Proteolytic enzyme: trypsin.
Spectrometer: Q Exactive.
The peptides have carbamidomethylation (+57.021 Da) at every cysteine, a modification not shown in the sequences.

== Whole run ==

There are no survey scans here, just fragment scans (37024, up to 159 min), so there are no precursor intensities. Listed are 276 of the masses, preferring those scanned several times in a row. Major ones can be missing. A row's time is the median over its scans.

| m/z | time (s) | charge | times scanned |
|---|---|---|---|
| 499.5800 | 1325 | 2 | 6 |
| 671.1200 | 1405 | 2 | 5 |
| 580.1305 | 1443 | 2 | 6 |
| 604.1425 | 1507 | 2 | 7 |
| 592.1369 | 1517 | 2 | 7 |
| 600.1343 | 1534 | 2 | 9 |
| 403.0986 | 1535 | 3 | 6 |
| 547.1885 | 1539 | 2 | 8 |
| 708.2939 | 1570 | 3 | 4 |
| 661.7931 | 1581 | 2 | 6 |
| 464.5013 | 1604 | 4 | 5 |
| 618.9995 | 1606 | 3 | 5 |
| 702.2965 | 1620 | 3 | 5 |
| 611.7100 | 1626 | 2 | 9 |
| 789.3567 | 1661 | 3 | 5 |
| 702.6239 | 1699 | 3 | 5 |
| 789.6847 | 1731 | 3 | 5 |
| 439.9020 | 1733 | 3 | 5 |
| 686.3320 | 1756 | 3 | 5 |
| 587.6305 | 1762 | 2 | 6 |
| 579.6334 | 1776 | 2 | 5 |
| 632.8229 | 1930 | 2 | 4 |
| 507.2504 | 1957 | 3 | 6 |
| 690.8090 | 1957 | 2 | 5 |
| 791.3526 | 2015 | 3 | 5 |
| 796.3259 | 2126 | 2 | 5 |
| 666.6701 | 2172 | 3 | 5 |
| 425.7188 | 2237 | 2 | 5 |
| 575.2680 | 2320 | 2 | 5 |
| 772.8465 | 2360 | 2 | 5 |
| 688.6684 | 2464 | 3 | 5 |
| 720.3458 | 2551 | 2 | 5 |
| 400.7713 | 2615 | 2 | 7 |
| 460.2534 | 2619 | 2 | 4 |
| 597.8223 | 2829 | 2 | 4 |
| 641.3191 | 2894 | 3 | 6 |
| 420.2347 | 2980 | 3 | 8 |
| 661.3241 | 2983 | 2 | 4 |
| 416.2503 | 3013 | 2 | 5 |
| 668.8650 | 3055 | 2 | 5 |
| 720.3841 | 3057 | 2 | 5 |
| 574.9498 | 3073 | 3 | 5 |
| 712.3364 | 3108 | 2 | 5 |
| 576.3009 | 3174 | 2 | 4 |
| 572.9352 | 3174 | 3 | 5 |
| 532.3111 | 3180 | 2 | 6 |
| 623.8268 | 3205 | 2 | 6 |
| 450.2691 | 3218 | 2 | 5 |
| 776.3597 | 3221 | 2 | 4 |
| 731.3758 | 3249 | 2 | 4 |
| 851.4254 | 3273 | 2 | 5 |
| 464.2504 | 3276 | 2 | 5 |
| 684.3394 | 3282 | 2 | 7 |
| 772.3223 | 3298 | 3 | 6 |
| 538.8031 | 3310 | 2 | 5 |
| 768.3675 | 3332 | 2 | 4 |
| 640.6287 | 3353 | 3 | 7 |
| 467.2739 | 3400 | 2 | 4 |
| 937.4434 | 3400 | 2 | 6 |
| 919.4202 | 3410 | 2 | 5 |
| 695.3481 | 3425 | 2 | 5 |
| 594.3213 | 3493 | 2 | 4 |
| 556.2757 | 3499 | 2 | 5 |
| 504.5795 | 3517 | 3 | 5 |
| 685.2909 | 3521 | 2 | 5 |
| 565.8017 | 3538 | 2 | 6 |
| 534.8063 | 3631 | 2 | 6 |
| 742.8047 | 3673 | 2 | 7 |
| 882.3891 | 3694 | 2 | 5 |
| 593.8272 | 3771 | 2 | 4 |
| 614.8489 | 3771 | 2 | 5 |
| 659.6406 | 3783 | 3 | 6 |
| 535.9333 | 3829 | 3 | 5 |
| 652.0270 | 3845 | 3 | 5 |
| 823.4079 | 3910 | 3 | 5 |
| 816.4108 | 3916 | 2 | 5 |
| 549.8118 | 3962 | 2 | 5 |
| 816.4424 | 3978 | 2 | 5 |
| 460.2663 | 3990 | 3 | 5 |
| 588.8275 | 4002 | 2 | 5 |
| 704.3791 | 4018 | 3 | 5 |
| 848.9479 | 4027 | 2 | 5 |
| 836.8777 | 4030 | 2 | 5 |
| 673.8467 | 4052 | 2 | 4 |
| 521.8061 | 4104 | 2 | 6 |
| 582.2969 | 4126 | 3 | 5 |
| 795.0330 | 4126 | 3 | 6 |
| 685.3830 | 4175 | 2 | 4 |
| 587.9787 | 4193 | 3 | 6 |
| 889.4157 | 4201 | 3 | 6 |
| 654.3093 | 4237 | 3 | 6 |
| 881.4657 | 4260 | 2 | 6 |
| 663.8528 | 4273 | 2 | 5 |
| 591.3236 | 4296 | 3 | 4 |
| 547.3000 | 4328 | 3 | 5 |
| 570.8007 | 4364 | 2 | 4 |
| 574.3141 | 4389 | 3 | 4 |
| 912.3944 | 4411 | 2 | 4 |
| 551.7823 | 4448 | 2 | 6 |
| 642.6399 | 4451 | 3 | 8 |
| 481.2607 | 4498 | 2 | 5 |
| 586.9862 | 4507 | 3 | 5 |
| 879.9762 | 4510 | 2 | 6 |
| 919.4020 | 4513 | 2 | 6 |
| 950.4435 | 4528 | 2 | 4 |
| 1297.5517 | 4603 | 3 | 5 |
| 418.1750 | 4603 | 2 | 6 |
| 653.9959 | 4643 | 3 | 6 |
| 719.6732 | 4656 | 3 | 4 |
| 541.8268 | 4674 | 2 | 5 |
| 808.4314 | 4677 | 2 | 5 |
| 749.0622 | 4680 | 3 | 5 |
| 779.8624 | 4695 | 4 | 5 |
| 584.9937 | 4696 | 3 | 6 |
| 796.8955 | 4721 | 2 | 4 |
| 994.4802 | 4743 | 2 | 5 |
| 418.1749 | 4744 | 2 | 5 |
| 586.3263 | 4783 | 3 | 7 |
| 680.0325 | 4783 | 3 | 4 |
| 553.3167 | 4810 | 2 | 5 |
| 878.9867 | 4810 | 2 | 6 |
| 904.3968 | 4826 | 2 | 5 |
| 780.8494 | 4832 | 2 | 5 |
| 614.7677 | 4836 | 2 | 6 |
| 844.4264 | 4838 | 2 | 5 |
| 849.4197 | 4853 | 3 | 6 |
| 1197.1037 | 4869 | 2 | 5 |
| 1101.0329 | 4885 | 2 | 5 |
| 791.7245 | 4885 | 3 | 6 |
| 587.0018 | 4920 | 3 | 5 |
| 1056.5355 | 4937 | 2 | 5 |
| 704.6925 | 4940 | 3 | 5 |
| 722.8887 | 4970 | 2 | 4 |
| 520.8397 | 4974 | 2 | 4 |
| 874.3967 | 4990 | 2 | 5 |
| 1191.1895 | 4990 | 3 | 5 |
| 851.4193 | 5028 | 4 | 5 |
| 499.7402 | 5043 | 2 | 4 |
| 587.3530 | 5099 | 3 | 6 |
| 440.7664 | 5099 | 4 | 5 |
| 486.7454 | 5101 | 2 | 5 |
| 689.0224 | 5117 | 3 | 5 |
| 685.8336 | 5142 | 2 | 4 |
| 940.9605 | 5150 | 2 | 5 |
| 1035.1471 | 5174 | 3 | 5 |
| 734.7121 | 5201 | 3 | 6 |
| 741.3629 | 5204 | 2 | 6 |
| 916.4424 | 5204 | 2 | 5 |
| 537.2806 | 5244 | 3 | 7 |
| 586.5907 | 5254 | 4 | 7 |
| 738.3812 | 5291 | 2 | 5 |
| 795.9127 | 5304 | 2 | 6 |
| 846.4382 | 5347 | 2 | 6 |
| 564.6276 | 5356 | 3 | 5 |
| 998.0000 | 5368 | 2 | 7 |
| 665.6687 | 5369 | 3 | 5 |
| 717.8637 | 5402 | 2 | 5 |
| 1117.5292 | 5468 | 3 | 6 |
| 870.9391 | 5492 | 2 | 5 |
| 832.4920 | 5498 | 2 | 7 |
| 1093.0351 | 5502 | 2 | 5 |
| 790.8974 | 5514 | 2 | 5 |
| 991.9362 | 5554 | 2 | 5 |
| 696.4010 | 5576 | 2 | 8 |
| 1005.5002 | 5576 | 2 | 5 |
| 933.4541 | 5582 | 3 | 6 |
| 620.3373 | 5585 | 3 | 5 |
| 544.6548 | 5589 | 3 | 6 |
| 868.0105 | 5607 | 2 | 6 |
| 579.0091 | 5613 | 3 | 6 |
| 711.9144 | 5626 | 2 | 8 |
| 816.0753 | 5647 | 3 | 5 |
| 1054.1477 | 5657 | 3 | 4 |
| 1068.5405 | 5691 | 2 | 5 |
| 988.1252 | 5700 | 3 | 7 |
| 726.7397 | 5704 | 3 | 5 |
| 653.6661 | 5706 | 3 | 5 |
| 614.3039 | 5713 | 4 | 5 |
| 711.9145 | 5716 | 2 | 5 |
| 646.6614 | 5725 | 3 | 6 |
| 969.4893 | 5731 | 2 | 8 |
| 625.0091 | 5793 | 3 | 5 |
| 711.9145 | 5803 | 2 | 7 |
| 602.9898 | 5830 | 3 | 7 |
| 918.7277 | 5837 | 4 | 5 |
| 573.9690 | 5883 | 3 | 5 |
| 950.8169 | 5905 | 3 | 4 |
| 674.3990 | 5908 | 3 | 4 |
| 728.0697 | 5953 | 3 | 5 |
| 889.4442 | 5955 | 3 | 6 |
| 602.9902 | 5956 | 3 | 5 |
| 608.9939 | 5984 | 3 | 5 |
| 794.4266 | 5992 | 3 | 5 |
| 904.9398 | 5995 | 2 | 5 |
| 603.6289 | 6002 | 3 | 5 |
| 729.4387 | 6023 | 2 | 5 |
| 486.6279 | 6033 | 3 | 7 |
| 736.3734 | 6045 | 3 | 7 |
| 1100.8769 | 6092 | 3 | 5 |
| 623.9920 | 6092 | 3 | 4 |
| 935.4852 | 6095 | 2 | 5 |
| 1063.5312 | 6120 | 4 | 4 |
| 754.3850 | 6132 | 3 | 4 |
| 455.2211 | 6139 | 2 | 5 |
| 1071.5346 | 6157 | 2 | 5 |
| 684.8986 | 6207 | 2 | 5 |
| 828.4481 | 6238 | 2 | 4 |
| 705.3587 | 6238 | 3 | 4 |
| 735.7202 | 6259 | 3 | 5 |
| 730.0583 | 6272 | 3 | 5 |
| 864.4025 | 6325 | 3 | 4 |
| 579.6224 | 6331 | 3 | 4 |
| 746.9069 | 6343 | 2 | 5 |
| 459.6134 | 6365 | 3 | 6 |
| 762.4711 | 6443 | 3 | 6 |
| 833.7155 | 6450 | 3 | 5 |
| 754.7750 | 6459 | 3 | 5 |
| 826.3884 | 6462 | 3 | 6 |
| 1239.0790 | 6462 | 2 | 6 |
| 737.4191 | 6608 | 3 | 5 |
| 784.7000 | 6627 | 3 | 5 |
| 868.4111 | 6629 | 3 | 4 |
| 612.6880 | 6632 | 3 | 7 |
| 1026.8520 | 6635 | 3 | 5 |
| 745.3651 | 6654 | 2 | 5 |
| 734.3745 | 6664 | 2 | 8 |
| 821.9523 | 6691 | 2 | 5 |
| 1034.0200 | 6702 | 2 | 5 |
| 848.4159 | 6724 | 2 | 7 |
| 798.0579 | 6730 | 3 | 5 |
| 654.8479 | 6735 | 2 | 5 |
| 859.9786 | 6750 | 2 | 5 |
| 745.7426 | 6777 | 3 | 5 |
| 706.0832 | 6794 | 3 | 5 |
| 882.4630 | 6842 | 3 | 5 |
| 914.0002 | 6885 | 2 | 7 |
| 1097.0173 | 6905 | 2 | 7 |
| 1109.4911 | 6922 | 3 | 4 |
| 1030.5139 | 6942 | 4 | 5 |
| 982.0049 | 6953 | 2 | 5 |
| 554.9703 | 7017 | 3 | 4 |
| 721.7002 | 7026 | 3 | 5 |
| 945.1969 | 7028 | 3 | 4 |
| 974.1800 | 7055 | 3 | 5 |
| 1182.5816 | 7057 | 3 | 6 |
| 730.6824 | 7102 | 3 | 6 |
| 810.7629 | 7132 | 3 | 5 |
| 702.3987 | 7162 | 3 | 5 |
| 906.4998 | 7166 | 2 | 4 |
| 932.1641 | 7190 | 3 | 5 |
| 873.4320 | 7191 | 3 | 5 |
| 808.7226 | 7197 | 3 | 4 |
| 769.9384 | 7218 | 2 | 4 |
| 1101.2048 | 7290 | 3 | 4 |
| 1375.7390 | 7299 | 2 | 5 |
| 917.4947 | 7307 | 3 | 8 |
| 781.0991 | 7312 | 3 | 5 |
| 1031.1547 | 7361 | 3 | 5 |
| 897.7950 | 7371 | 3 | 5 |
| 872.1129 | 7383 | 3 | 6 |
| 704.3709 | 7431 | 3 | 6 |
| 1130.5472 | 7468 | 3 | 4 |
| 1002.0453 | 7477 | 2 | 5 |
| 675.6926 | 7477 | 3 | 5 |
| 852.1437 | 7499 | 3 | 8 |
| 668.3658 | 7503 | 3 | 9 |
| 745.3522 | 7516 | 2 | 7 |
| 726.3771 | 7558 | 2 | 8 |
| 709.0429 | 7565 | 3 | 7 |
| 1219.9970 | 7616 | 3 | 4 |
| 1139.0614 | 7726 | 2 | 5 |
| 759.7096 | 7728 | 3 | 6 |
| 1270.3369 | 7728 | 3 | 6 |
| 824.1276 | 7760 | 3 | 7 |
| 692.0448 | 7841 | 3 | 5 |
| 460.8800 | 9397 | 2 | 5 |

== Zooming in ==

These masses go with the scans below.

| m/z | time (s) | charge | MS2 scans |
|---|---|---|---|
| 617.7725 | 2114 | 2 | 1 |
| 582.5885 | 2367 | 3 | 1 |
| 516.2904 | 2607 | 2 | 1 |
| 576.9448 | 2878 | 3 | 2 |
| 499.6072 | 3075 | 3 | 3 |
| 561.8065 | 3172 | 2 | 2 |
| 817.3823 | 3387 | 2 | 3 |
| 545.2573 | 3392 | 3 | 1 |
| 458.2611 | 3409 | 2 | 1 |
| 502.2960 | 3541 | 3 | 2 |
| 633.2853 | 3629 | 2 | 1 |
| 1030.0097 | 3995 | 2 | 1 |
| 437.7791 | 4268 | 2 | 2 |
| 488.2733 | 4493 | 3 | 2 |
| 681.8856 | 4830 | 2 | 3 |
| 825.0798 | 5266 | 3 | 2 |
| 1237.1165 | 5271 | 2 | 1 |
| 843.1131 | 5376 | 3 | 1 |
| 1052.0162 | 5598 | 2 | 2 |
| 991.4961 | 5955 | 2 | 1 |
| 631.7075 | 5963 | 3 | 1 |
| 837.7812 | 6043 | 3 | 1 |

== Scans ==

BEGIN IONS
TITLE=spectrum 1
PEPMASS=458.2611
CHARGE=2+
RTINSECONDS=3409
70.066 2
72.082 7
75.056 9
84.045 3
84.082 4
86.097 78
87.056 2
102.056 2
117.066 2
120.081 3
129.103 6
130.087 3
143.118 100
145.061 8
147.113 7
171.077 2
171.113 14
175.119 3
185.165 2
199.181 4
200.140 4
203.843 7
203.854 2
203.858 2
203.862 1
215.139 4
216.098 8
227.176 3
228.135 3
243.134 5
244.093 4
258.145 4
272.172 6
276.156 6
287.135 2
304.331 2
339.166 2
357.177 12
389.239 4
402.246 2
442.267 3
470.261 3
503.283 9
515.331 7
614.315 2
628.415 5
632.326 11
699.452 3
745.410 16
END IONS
Identified fragments: a2 (143.118), imm(L/I) (86.097), y6 (745.410), b2 (171.113), int(LEN) (357.177), y5 (632.326), y4 (503.283), int(EN-CO) (216.098), y1 (147.113), y1-H2O (129.103), y2 (276.156), int(LE) (243.134), int(IL-CO) (199.181), int(EN) (244.093), y2-H2O (258.145), int(NI-CO) (200.140), y3 (389.239), int(LE-CO) (215.139), imm(K-NH3) (84.082), int(NI) (228.135), y1-NH3 (130.087), int(IL) (227.176), imm(E-H2O) (84.045), int(ILEN) (470.261), y5-H2O (614.315), int(LEN-H2O) (339.166), imm(E) (102.056), imm(N) (87.056)
Suggested sequence: GILENIEK, 99%

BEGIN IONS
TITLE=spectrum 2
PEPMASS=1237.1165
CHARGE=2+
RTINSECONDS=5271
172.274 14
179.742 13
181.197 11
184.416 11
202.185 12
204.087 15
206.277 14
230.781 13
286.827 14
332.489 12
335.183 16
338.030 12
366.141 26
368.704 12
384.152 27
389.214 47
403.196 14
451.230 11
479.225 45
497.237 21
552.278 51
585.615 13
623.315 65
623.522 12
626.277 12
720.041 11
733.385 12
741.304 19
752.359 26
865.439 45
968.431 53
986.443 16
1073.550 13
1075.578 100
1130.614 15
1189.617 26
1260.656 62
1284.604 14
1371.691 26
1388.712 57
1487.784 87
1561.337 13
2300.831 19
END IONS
Identified fragments: y10 (1075.578), y14 (1487.784), y6 (623.315), y12 (1260.656), y13 (1388.712), b10-H2O (968.431), y5 (552.278), y4 (389.214), y8 (865.439), b5-H2O (384.152), y7 (752.359), y11 (1189.617), y13-NH3 (1371.691), b6-H2O (497.237), b8-H2O (741.304), b10 (986.443), b13 (1284.604), b7-H2O (626.277)
Suggested sequence: EGAGSLEDQVVQANPILEAYGNAK, 90%

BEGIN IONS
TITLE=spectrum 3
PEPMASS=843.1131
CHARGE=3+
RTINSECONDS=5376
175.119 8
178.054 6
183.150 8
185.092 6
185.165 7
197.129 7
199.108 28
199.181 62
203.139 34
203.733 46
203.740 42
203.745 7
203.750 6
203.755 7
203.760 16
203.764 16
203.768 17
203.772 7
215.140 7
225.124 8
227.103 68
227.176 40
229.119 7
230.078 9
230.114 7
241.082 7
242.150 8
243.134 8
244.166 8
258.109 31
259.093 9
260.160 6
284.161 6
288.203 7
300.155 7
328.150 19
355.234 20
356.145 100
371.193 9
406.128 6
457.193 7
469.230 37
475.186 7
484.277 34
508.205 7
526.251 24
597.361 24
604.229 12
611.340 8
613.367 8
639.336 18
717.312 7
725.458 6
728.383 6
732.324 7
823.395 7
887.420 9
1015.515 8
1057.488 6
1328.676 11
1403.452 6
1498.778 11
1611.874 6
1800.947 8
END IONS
Identified fragments: int(PEE) (356.145), a2 (199.181), b2 (227.176), int(PEEL) (469.230), b4 (484.277), y2 (203.139), int(PEELG) (526.251), b5 (597.361), b3 (355.234), int(TPE) (328.150), int(PEELGL) (639.336), int(PTM(+15.99)EE) (604.229), b13 (1498.778), b11 (1328.676), int(LQE) (371.193), y3-H2O (242.150), int(TPEE) (457.193), int(PTM(+15.99)EEL) (717.312), int(ELG) (300.155), int(PTM(+15.99)E) (475.186), int(M(+15.99)EE) (406.128), b6 (725.458), b14 (1611.874), y3 (260.160), y7 (728.383)
Suggested sequence: ILQELKPTM(+15.99)EELGLSTPEELGLA, 90% or ILQELKP(+15.99)TMEELGLSTPEELGLA, 5%
Too few site-determining ions to place the modification firmly.

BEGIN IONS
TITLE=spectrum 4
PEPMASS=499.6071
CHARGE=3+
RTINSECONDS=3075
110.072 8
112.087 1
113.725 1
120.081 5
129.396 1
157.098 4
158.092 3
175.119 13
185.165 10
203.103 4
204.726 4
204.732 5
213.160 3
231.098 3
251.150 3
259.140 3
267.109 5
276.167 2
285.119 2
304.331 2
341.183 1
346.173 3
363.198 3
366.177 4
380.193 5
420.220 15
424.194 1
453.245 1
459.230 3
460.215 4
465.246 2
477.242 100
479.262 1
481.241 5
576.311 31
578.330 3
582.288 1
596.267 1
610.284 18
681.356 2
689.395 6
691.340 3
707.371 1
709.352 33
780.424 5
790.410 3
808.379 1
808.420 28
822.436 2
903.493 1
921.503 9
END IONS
Identified fragments: y5 (477.242), b6 (709.352), y6 (576.311), b7 (808.420), b5 (610.284), y4 (420.220), y1 (175.119), int(VL-CO) (185.165), b8 (921.503), imm(H) (110.072), y7 (689.395), b4 (481.241), int(HE) (267.109), int(EIH) (380.193), a7 (780.424), int(VG) (157.098), int(HEV) (366.177), y5-NH3 (460.215), a2 (203.103), y2-NH3 (259.140), b2 (231.098), b7-H2O (790.410), int(VL) (213.160), int(IH) (251.150), y3 (363.198), y3-NH3 (346.173), b6-H2O (691.340), y1-NH3 (158.092), y5-H2O (459.230), a6 (681.356), y2 (276.167), int(HEVV) (465.246), int(IHEV) (479.262), a5 (582.288), imm(R-NH3) (112.087), a4 (453.245), b8-H2O (903.493)
Suggested sequence: TEIHEVVLVGGSTR, 99%

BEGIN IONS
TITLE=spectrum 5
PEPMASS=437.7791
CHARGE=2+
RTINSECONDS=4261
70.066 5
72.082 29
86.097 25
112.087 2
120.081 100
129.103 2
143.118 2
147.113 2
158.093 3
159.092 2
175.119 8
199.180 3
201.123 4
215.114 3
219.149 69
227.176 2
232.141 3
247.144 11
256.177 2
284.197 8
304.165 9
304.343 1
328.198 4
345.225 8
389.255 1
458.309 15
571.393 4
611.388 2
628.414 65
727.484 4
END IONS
Identified fragments: imm(F) (120.081), a2 (219.149), y6 (628.414), imm(V) (72.082), imm(L/I) (86.097), y4 (458.309), b2 (247.144), b3 (304.165), int(GLI) (284.197), y3 (345.225), y1 (175.119), y7 (727.484), y3-NH3 (328.198), y5 (571.393), y2 (232.141), int(LI-CO) (199.180), y2-NH3 (215.114), y1-NH3 (158.093), int(LI) (227.176), imm(R-NH3) (112.087), y6-NH3 (611.388)
Suggested sequence: FVGLIIGR, 99%

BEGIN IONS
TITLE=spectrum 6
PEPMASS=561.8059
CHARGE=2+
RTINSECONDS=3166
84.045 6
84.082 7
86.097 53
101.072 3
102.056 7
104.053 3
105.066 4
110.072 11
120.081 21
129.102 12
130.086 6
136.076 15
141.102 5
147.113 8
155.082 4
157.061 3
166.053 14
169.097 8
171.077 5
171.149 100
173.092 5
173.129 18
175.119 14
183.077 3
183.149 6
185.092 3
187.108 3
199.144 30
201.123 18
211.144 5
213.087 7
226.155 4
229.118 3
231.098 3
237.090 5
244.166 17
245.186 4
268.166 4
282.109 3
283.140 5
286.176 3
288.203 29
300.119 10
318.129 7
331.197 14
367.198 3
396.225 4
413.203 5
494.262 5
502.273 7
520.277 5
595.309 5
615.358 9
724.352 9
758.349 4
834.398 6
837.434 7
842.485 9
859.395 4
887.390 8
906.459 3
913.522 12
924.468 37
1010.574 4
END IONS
Identified fragments: a2 (171.149), imm(L/I) (86.097), y8 (924.468), b2 (199.144), int(SL) (201.123), int(SL-CO) (173.129), y2 (244.166), imm(Y) (136.076), y3 (331.197), y1-H2O (129.102), y6 (724.352), y1 (147.113), int(VS-H2O) (169.097), imm(E) (102.056), imm(K-NH3) (84.082), int(ET-H2O) (213.087), y7 (837.434), imm(E-H2O) (84.045), y1-NH3 (130.086), y4 (494.262), y5 (595.309), b3-H2O (268.166), y2-H2O (226.155), int(ET) (231.098), b3 (286.176), int(VS) (187.108), y8-H2O (906.459), int(SP) (185.092)
Suggested sequence: VVSLETYSPK, 99%

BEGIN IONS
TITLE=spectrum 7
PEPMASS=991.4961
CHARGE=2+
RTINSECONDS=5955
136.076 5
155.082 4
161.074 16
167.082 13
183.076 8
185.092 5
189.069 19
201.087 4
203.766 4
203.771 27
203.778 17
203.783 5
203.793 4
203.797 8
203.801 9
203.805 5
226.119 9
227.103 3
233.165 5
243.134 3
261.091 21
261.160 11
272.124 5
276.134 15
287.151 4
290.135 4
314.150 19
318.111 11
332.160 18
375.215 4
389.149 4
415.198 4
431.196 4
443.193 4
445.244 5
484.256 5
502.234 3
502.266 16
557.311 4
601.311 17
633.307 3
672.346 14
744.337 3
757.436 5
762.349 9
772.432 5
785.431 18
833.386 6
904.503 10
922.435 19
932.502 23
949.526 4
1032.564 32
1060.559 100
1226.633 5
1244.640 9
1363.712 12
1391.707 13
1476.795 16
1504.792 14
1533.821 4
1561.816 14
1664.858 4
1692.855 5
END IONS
Identified fragments: b9 (1060.559), a9 (1032.564), b8 (932.502), int(PSF-H2O) (314.150), y9 (922.435), int(PSF) (332.160), b7 (785.431), b5 (601.311), int(PSFLG) (502.266), a13 (1476.795), b13 (1504.792), b14 (1561.816), b6 (672.346), b12 (1391.707), a12 (1363.712), int(GME) (318.111), a8 (904.503), b11 (1244.640), b15 (1692.855), int(PSFL) (445.244), y3-H2O (272.124), b11-H2O (1226.633), a7 (757.436), a15 (1664.858), int(GMEA) (389.149), y3 (290.135), int(LGME) (431.196), b3 (375.215), a14 (1533.821), b2-NH3 (287.151), int(PSFLGM) (633.307)
Suggested sequence: FRAPEALFQPSFLGMEAA, 99%

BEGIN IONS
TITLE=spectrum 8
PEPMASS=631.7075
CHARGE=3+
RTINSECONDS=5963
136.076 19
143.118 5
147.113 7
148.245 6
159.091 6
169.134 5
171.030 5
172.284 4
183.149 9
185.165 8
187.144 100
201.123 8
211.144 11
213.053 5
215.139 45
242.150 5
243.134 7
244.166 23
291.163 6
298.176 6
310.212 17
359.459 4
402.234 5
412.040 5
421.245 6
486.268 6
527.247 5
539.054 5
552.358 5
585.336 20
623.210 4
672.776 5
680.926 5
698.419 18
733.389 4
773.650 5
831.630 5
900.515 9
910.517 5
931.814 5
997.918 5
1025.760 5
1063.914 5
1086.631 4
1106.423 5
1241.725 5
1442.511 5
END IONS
Identified fragments: a2 (187.144), b2 (215.139), y2 (244.166), y5 (585.336), y6 (698.419), int(PLV) (310.212), int(PL) (211.144), int(PL-CO) (183.149), y8 (900.515), int(VT) (201.123), y1 (147.113), int(LE) (243.134), y4 (486.268), int(LQ) (242.150)
Suggested sequence: TLEPLVLQVTTLVNQPK, 90%

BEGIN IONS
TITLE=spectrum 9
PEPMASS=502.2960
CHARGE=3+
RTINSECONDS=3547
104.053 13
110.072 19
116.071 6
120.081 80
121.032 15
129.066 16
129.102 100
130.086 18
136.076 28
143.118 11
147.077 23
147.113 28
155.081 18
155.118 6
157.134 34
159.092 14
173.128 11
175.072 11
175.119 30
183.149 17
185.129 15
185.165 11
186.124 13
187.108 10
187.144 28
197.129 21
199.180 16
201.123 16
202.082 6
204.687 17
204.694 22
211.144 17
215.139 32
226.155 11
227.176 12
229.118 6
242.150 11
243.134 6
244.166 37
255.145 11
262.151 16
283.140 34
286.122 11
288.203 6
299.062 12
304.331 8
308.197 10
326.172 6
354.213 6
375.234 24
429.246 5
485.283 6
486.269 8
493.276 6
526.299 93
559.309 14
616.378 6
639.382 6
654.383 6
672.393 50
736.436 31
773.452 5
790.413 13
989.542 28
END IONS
Identified fragments: y1-H2O (129.102), y5 (526.299), b6 (672.393), y2 (244.166), int(PGQ) (283.140), y7 (736.436), y1 (147.113), y1-NH3 (130.086), b5 (559.309), y2-H2O (226.155), int(IPP) (308.197), b6-H2O (654.383), y6 (639.382), y3-H2O (354.213), int(PLPGQ) (493.276), y4 (429.246)
Suggested sequence: SKLTEIPPLPGQPK, 98%

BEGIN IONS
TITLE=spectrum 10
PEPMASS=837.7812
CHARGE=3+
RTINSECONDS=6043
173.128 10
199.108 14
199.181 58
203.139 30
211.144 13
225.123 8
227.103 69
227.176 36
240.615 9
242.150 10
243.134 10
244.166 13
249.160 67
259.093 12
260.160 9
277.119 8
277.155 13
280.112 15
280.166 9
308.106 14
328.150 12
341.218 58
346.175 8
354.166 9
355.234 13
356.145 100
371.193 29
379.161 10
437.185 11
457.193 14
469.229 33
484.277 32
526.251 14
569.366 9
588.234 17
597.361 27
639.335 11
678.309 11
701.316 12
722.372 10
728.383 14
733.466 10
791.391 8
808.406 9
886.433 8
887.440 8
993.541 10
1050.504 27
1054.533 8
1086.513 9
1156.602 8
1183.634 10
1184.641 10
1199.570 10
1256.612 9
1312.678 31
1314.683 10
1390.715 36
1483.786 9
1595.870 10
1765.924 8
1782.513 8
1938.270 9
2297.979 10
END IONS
Against scan 3, the neutral mass is about 16.00 Da lighter. Shared peaks include that scan's b2, b3, b4, b5, y2, y3 and y7. Moved by the same mass: that scan's b11 to 1312.678, b14 to 1595.870.
Identified fragments: int(PEE) (356.145), a2 (199.181), b2 (227.176), int(PEEL) (469.229), b4 (484.277), b11 (1312.678), y2 (203.139), int(LQE) (371.193), b5 (597.361), int(PTMEE) (588.234), int(PEELG) (526.251), y7 (728.383), int(TPEE) (457.193), b3 (355.234), int(TPE) (328.150), int(PTMEEL) (701.316), int(PEELGL) (639.335), y3-H2O (242.150), b14 (1595.870), b10 M+1 (1184.641), b10 (1183.634), y3 (260.160), a5 (569.366)
Suggested sequence: ILQELKPTMEELGLSTPEELGLA, 90%

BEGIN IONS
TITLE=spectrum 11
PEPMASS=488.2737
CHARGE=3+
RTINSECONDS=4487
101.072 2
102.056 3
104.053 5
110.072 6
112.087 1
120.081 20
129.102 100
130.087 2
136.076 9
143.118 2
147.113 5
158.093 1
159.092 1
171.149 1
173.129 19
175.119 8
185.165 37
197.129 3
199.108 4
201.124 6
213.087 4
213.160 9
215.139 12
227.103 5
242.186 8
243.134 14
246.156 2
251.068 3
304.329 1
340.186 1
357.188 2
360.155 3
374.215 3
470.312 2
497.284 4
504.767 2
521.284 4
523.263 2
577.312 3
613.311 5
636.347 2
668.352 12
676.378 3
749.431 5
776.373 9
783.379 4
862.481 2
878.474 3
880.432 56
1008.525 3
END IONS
Identified fragments: y7 (880.432), a2 (185.165), imm(F) (120.081), y5 (668.352), b2 (213.160), y1 (175.119), y6 (783.379), y4 (521.284), int(PDF) (360.155), imm(E) (102.056), y3 (374.215), y8 (1008.525), y2 (246.156), imm(Q) (101.072), y3-NH3 (357.188), y8^2+ (504.767), y1-NH3 (158.093), imm(R-NH3) (112.087)
Suggested sequence: VLELKPDFFQAR, 99%

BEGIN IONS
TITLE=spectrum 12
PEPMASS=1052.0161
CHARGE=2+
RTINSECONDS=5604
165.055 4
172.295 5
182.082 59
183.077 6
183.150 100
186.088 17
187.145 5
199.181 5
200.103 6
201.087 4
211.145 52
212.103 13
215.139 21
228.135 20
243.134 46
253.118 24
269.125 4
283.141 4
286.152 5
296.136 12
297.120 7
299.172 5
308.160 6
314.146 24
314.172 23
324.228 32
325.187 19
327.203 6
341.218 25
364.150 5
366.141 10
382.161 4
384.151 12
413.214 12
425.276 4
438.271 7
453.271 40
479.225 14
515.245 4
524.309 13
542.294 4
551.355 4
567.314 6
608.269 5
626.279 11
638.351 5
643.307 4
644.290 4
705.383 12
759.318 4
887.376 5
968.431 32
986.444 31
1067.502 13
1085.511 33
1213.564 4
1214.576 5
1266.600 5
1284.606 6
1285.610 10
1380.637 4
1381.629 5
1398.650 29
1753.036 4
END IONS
Compared with scan 2, the neutral mass is about 370.20 Da lighter. The peaks in common include scan 2's b10 and b13. Moved by the same mass: scan 2's y5 to 182.082 (y1 here), y6 to 253.118 (y2 here), y7 to 382.161 (y3 here), y10 to 705.383 (y6 here).
Identified fragments: y1 (182.082), int(PILE) (453.271), b11 (1085.511), int(PIL) (324.228), b10-H2O (968.431), b10 (986.444), b14 (1398.650), int(QAN) (314.146), y2 (253.118), int(LEA) (314.172), int(NPI) (325.187), int(GAG) (186.088), b11-H2O (1067.502), int(PILEA) (524.309), y6 (705.383), b5-H2O (384.151), int(VQAN) (413.214), b7-H2O (626.279), b4-H2O (297.120), int(NPIL) (438.271), b13 (1284.606), int(QVV) (327.203), b14-NH3 (1381.629), b9 (887.376), int(VQA) (299.172), y3-H2O (364.150), b12 M+1 (1214.576), b13-H2O (1266.600), b12 (1213.564), b6 (515.245), b14-H2O (1380.637), b7 (644.290), y3 (382.161), int(ANP) (283.141), b8 (759.318)
Suggested sequence: EGAGSLEDQVVQANPILEAY, 98%

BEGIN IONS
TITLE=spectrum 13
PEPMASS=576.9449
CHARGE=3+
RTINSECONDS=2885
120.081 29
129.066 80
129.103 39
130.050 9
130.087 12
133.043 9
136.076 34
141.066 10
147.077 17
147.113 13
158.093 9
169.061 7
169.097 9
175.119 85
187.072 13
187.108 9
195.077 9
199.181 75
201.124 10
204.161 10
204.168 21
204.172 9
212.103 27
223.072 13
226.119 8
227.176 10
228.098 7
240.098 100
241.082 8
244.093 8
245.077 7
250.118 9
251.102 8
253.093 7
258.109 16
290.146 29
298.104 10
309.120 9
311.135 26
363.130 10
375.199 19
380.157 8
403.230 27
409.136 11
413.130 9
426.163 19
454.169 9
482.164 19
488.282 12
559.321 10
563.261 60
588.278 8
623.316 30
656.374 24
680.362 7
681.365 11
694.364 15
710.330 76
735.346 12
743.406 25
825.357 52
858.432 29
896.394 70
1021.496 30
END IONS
Identified fragments: y1 (175.119), a2 (199.181), imm(Y) (136.076), y9 (1021.496), y8 (858.432), y7 (743.406), y6 (656.374), y3 (375.199), int(DNDH) (482.164), y4 (488.282), b2 (227.176), y5 (559.321), y1-NH3 (158.093)
Suggested sequence: LIDNDHYDSPAIAER, 99%
Probably co-isolated: EQADFCIDR (2+, m/z 577.25): b2 (258.109), y2 (290.146), y3 (403.230), y4 (563.261), y5 (710.330), y6 (825.357), y7 (896.394)

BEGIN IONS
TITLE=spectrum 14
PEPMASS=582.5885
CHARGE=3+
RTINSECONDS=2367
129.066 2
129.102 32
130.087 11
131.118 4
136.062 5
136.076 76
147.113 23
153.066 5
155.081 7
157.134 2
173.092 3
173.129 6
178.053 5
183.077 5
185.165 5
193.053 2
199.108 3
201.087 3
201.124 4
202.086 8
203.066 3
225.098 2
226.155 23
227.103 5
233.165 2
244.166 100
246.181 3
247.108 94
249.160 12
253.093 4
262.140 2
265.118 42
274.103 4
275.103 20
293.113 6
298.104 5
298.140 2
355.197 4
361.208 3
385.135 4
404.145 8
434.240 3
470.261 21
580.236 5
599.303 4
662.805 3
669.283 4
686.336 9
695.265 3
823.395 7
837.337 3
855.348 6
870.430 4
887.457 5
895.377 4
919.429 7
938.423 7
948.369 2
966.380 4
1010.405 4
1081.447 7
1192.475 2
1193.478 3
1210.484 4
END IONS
Identified fragments: y2 (244.166), imm(Y) (136.076), a2 (265.118), y1-H2O (129.102), y2-H2O (226.155), y1 (147.113), y4 (470.261), b2-H2O (275.103), y1-NH3 (130.087), y6 (686.336), b3-H2O (404.145), y7 (823.395), y8 (938.423), b2 (293.113), int(SL-CO) (173.129), int(EP) (227.103), int(EA-H2O) (183.077), int(SL) (201.124), int(DH) (253.093), y5 (599.303), int(ADS) (274.103), y3-H2O (355.197), int(EP-CO) (199.108), int(DS) (203.066), int(EA-CO) (173.092), y12^2+ (662.805), int(EA) (201.087), int(HS) (225.098)
Suggested sequence: EYEADSLDHSEPEPK, 99%

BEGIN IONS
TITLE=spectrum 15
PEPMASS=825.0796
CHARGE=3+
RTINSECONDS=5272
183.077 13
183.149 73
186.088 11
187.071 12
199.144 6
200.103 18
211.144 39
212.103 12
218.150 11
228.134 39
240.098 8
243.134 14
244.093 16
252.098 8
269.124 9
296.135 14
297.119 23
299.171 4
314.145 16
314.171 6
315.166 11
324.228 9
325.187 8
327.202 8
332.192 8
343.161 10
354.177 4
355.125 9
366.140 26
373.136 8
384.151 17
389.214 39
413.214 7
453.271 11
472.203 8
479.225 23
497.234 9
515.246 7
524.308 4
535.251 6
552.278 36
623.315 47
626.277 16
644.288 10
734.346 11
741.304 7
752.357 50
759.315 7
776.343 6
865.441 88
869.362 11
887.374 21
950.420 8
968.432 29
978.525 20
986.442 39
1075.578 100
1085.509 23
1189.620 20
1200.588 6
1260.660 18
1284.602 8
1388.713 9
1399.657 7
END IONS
Same neutral mass as scan 2, in a different charge state and at about the same time. The peaks in common include scan 2's y5, y6, y7, y8, y10, y11, y12 and y13.
Identified fragments: y10 (1075.578), y8 (865.441), int(PI-CO) (183.149), y7 (752.357), y6 (623.315), b10 (986.442), int(PI) (211.144), int(QV) (228.134), y4 (389.214), y5 (552.278), b10-H2O (968.432), b4-H2O (297.119), b11 (1085.509), b9 (887.374), y9 (978.525), y11 (1189.620), int(QA) (200.103), y12 (1260.660), b5-H2O (384.151), int(DQ) (244.093), int(QAN) (314.145), b7-H2O (626.277), int(LE) (243.134), int(NP) (212.103), b2 (187.071), int(AN) (186.088), y7-H2O (734.346), y3-NH3 (315.166), b9-H2O (869.362), y2 (218.150), int(PILE) (453.271), int(DQV) (343.161), b7 (644.288), b6-H2O (497.234), int(EDQ-H2O) (355.125), y13 (1388.713), int(PIL) (324.228), int(NPI) (325.187), b13 (1284.602), int(EDQ) (373.136), int(EDQV) (472.203), y3 (332.192), b3-H2O (240.098), int(QVV) (327.202), b8-H2O (741.304), int(VQAN) (413.214), b8 (759.315), b6 (515.246), int(VV) (199.144), int(LEA) (314.171), y5-NH3 (535.251), int(PILEA) (524.308), int(VQA) (299.171)
Suggested sequence: EGAGSLEDQVVQANPILEAYGNAK, 99%

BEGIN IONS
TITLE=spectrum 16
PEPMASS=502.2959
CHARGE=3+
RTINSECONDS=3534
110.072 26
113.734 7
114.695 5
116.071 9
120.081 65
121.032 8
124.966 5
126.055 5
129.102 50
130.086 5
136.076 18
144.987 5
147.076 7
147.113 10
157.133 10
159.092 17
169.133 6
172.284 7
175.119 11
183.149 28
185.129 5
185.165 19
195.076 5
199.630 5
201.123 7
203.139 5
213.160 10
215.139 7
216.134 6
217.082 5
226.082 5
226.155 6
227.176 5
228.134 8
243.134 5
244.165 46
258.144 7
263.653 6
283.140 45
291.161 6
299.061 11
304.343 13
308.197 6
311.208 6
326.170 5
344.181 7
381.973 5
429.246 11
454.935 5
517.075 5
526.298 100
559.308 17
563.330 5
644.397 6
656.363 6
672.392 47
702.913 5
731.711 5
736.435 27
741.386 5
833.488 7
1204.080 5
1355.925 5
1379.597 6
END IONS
The same precursor as scan 9 and at about the same time. The peaks in common include scan 9's b5, b6, y1, y2, y4, y5 and y7.
Identified fragments: y5 (526.298), y1-H2O (129.102), b6 (672.392), y2 (244.165), int(PGQ) (283.140), y7 (736.435), b5 (559.308), y4 (429.246), y1 (147.113), y8 (833.488), int(LTE) (344.181), b2 (216.134), y2-H2O (226.155), int(IPP) (308.197), a6 (644.397), y5^2+ (263.653), b3-H2O (311.208), y1-NH3 (130.086), int(LTE-H2O) (326.170)
Suggested sequence: SKLTEIPPLPGQPK, 99%

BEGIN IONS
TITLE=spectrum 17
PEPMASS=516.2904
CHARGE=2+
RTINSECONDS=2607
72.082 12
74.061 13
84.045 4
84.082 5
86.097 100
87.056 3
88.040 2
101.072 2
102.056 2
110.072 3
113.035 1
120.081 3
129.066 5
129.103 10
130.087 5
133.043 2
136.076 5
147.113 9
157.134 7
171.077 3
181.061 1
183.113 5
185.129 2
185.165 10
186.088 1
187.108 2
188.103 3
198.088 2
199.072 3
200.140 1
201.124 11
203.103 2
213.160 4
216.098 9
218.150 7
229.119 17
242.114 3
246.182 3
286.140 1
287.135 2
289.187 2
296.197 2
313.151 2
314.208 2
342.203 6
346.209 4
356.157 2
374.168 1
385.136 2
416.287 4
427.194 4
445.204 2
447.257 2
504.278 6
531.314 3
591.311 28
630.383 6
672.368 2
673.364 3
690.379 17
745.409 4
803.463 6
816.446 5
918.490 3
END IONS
Identified fragments: imm(L/I) (86.097), y7 (591.311), y8 (690.379), b2 (229.119), imm(T) (74.061), imm(V) (72.082), a2 (201.124), y1-H2O (129.103), int(IV-CO) (185.165), y1 (147.113), int(GTG) (216.098), y2 (218.150), y6 (504.278), y9 (803.463), b3 (342.203), int(GA) (129.066), y1-NH3 (130.087), imm(K-NH3) (84.082), int(IV) (213.160), y4 (346.209), y10 (918.490), int(GA-CO) (101.072), imm(D) (88.040), y8-H2O (672.368), y3 (289.187), a3 (314.208), y5 (447.257), int(GTG-H2O) (198.088), int(GTGA) (287.135), int(VS) (187.108), y2-H2O (200.140)
Suggested sequence: LDIVSGTGAAK, 99%

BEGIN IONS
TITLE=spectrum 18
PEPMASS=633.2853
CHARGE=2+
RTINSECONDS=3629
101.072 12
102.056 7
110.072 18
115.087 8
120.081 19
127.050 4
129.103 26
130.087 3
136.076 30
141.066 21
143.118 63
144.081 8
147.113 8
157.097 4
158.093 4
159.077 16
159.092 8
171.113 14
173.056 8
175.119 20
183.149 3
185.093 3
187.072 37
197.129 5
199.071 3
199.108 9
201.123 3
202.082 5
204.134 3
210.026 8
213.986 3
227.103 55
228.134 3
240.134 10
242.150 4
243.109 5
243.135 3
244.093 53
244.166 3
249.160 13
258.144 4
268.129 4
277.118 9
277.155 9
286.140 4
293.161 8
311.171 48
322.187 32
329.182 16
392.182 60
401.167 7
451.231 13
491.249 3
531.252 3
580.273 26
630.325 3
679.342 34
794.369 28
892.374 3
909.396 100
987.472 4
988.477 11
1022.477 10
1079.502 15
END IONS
Identified fragments: y7 (909.396), int(GI-CO) (143.118), b3 (244.093), b2 (187.072), y5 (679.342), y2 (322.187), y6 (794.369), y4 (580.273), y1 (175.119), imm(F) (120.081), a2 (159.077), y9 (1079.502), int(GI) (171.113), y3 (451.231), y8 (1022.477), int(EF) (277.118), int(DG) (173.056), imm(E) (102.056), int(DGIN(+0.98)) (401.167), y1-NH3 (158.093), int(DGI) (286.140), y9-H2O^2+ (531.252), y7-NH3 (892.374)
Suggested sequence: ADGIN(+0.98)DVEEFR, 99%

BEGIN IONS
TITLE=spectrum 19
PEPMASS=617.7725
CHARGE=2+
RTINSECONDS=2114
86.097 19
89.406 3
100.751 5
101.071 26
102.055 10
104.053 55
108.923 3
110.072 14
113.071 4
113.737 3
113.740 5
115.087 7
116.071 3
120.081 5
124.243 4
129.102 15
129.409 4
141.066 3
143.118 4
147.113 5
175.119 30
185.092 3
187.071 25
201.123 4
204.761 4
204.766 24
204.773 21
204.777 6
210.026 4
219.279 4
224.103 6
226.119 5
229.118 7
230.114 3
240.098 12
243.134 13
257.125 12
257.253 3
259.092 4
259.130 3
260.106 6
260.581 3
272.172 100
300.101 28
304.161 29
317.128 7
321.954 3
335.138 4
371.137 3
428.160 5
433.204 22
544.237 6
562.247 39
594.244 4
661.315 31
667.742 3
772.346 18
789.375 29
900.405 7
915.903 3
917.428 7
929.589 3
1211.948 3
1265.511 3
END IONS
Identified fragments: imm(M) (104.053), y4 (562.247), y5 (661.315), y1 (175.119), y6 (789.375), y2 (304.161), b3-H2O (300.101), imm(Q) (101.071), b2 (187.071), y3 (433.204), y6-NH3 (772.346), int(QQ) (257.125), a1 (102.055), int(VE) (229.118), int(GMQ) (317.128), y7 (917.428), y7-NH3 (900.405), int(MQ) (260.106), y4-H2O (544.237), b4-H2O (428.160), int(VE-CO) (201.123), int(EE) (259.092)
Suggested sequence: EGMQQVEEER, 99%

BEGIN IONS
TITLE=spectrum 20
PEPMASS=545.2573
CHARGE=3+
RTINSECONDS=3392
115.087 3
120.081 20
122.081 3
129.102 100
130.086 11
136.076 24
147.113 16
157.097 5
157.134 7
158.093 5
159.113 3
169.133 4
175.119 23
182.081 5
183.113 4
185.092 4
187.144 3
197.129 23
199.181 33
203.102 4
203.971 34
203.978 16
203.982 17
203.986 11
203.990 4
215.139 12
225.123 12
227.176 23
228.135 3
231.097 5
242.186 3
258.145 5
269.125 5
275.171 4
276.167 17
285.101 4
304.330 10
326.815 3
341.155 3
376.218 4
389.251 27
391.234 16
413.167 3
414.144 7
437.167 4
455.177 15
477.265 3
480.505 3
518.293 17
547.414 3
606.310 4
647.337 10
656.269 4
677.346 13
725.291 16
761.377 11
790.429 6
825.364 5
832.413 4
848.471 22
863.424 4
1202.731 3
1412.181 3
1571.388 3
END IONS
Identified fragments: y3 (389.251), y1 (175.119), y2 (276.167), y4 (518.293), b4-H2O (455.177), b2-H2O (225.123), a2 (215.139), y6 (761.377), y5 (647.337), y1-NH3 (158.093), y7 (832.413)
Suggested sequence: ELDDVTEANEELTR, 99%

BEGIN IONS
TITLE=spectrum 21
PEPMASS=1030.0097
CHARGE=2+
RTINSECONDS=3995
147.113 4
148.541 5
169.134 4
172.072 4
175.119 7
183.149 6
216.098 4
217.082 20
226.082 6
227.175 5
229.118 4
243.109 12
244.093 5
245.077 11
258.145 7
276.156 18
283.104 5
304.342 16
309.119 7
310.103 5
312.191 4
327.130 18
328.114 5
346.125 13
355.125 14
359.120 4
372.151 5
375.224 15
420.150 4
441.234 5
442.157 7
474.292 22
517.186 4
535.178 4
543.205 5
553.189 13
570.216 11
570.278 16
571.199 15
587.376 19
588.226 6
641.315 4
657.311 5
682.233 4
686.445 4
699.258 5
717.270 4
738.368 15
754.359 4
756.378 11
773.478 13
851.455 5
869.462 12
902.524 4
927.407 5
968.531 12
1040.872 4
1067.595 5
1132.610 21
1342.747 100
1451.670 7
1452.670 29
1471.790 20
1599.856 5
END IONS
Identified fragments: y12 (1342.747), y4 (474.292), y10 (1132.610), b2 (217.082), y13 (1471.790), y5 (587.376), y2 (276.156), int(PITEE) (570.278), b6-NH3 (571.199), y3 (375.224), y7 (773.478), b3 (346.125), int(NGA) (243.109), b6-H2O (570.216), int(DE) (245.077), y2-H2O (258.145), b4-H2O (442.157), int(EN-H2O) (226.082), b6 (588.226), y15 (1599.856), int(ENGA) (372.151), int(EN) (244.093), int(EPIT) (441.234), int(PITEES) (657.311), b7-H2O (699.258), b3-H2O (328.114), b9 (927.407), int(PIT) (312.191), int(NG) (172.072), int(DEN) (359.120), y6 (686.445), b7 (717.270), y8 (902.524), int(VE) (229.118), int(EN-CO) (216.098), b5 (517.186), y1 (147.113)
Suggested sequence: TDENGAEPITEESVIVVEK, 99%

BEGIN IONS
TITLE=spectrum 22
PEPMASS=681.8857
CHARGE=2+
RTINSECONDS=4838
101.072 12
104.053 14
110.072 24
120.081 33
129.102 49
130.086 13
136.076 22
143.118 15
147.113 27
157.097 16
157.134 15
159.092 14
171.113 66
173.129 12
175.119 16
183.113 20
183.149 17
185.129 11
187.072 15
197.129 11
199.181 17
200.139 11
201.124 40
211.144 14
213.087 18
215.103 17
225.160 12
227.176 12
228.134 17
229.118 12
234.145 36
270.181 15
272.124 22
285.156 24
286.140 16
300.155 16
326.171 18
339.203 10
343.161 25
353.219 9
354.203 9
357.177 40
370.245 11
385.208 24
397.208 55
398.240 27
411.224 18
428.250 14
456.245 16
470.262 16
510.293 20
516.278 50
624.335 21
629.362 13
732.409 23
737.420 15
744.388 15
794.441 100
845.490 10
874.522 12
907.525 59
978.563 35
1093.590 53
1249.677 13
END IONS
Identified fragments: y7 (794.441), b2 (171.113), y8 (907.525), y3 (397.208), y10 (1093.590), y1-H2O (129.102), int(DALG) (357.177), y2 (234.145), y9 (978.563), y1 (147.113), int(LGLN) (398.240), int(GVDA) (343.161), int(GLN) (285.156), b4 (385.208), imm(Y) (136.076), int(GVD) (272.124), y5 (624.335), y4 (510.293), int(VD) (215.103), int(LN) (228.134), int(VDA) (286.140), b5 (456.245), int(GV) (157.097), int(DAL) (300.155), a2 (143.118), b3 (270.181), y6 (737.420), int(DA) (187.072), int(AL-CO) (157.134), a5 (428.250), y12 (1249.677), y1-NH3 (130.086), int(LN-CO) (200.139), int(AL) (185.129)
Suggested sequence: LGVDALGLNIYSK, 99%

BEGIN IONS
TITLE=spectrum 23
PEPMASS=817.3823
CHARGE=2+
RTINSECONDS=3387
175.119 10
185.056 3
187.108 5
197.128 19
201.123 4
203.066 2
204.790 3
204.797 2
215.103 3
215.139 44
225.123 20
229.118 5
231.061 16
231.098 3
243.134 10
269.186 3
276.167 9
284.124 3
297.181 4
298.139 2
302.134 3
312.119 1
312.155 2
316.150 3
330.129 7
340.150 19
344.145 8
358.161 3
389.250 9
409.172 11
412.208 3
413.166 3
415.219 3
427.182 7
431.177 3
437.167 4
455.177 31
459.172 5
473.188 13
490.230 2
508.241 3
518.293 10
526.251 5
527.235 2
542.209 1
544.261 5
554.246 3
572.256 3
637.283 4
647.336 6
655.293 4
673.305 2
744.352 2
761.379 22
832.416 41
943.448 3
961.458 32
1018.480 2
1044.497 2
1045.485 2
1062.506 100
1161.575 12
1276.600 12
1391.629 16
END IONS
The same neutral mass as scan 20, in a different charge state and at about the same time. Recurring here: scan 20's y1, y2, y3, y4, y5, y6 and y7.
Identified fragments: y9 (1062.506), a2 (215.139), y7 (832.416), y8 (961.458), b4-H2O (455.177), y6 (761.379), b2-H2O (225.123), b3-H2O (340.150), y12 (1391.629), int(DD) (231.061), b4 (473.188), y10 (1161.575), y11 (1276.600), y4 (518.293), y1 (175.119), b2 (243.134), y3 (389.250), y2 (276.167), int(LDD) (344.145), int(DDV) (330.129), y5 (647.336), a5 (544.261), int(DV-CO) (187.108), int(LD) (229.118), int(VT) (201.123), b6-H2O (655.293), int(DV) (215.103), y8-H2O (943.448), int(TEA) (302.134), int(TEA-H2O) (284.124), b5-H2O (554.246), int(TE) (231.098), int(DVT) (316.150), int(DDVT) (431.177), b3 (358.161), b5 (572.256), y9-NH3 (1045.485), int(DD-CO) (203.066), y9-H2O (1044.497), y6-NH3 (744.352), int(DVT-H2O) (298.139), b6 (673.305)
Suggested sequence: ELDDVTEANEELTR, 99%

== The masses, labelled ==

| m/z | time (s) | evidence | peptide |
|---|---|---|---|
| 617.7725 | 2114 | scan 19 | EGMQQVEEER |
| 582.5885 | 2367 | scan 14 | EYEADSLDHSEPEPK |
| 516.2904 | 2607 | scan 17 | LDIVSGTGAAK |
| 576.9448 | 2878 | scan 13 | LIDNDHYDSPAIAER |
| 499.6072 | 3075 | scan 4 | TEIHEVVLVGGSTR |
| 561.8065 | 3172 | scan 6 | VVSLETYSPK |
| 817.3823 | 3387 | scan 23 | ELDDVTEANEELTR |
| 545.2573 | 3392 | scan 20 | ELDDVTEANEELTR |
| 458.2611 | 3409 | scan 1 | GILENIEK |
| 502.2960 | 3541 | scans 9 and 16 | SKLTEIPPLPGQPK |
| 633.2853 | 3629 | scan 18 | ADGIN(+0.98)DVEEFR |
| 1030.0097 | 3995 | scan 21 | TDENGAEPITEESVIVVEK |
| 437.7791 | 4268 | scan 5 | FVGLIIGR |
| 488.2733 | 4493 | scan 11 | VLELKPDFFQAR |
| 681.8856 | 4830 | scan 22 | LGVDALGLNIYSK |
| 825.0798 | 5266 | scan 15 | EGAGSLEDQVVQANPILEAYGNAK |
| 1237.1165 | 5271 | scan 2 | EGAGSLEDQVVQANPILEAYGNAK |
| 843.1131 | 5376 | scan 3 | ILQELKPTM(+15.99)EELGLSTPEELGLA (site uncertain) |
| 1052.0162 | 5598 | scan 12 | EGAGSLEDQVVQANPILEAY |
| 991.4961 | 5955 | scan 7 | FRAPEALFQPSFLGMEAA |
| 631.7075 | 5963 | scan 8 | TLEPLVLQVTTLVNQPK |
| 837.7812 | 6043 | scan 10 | ILQELKPTMEELGLSTPEELGLA |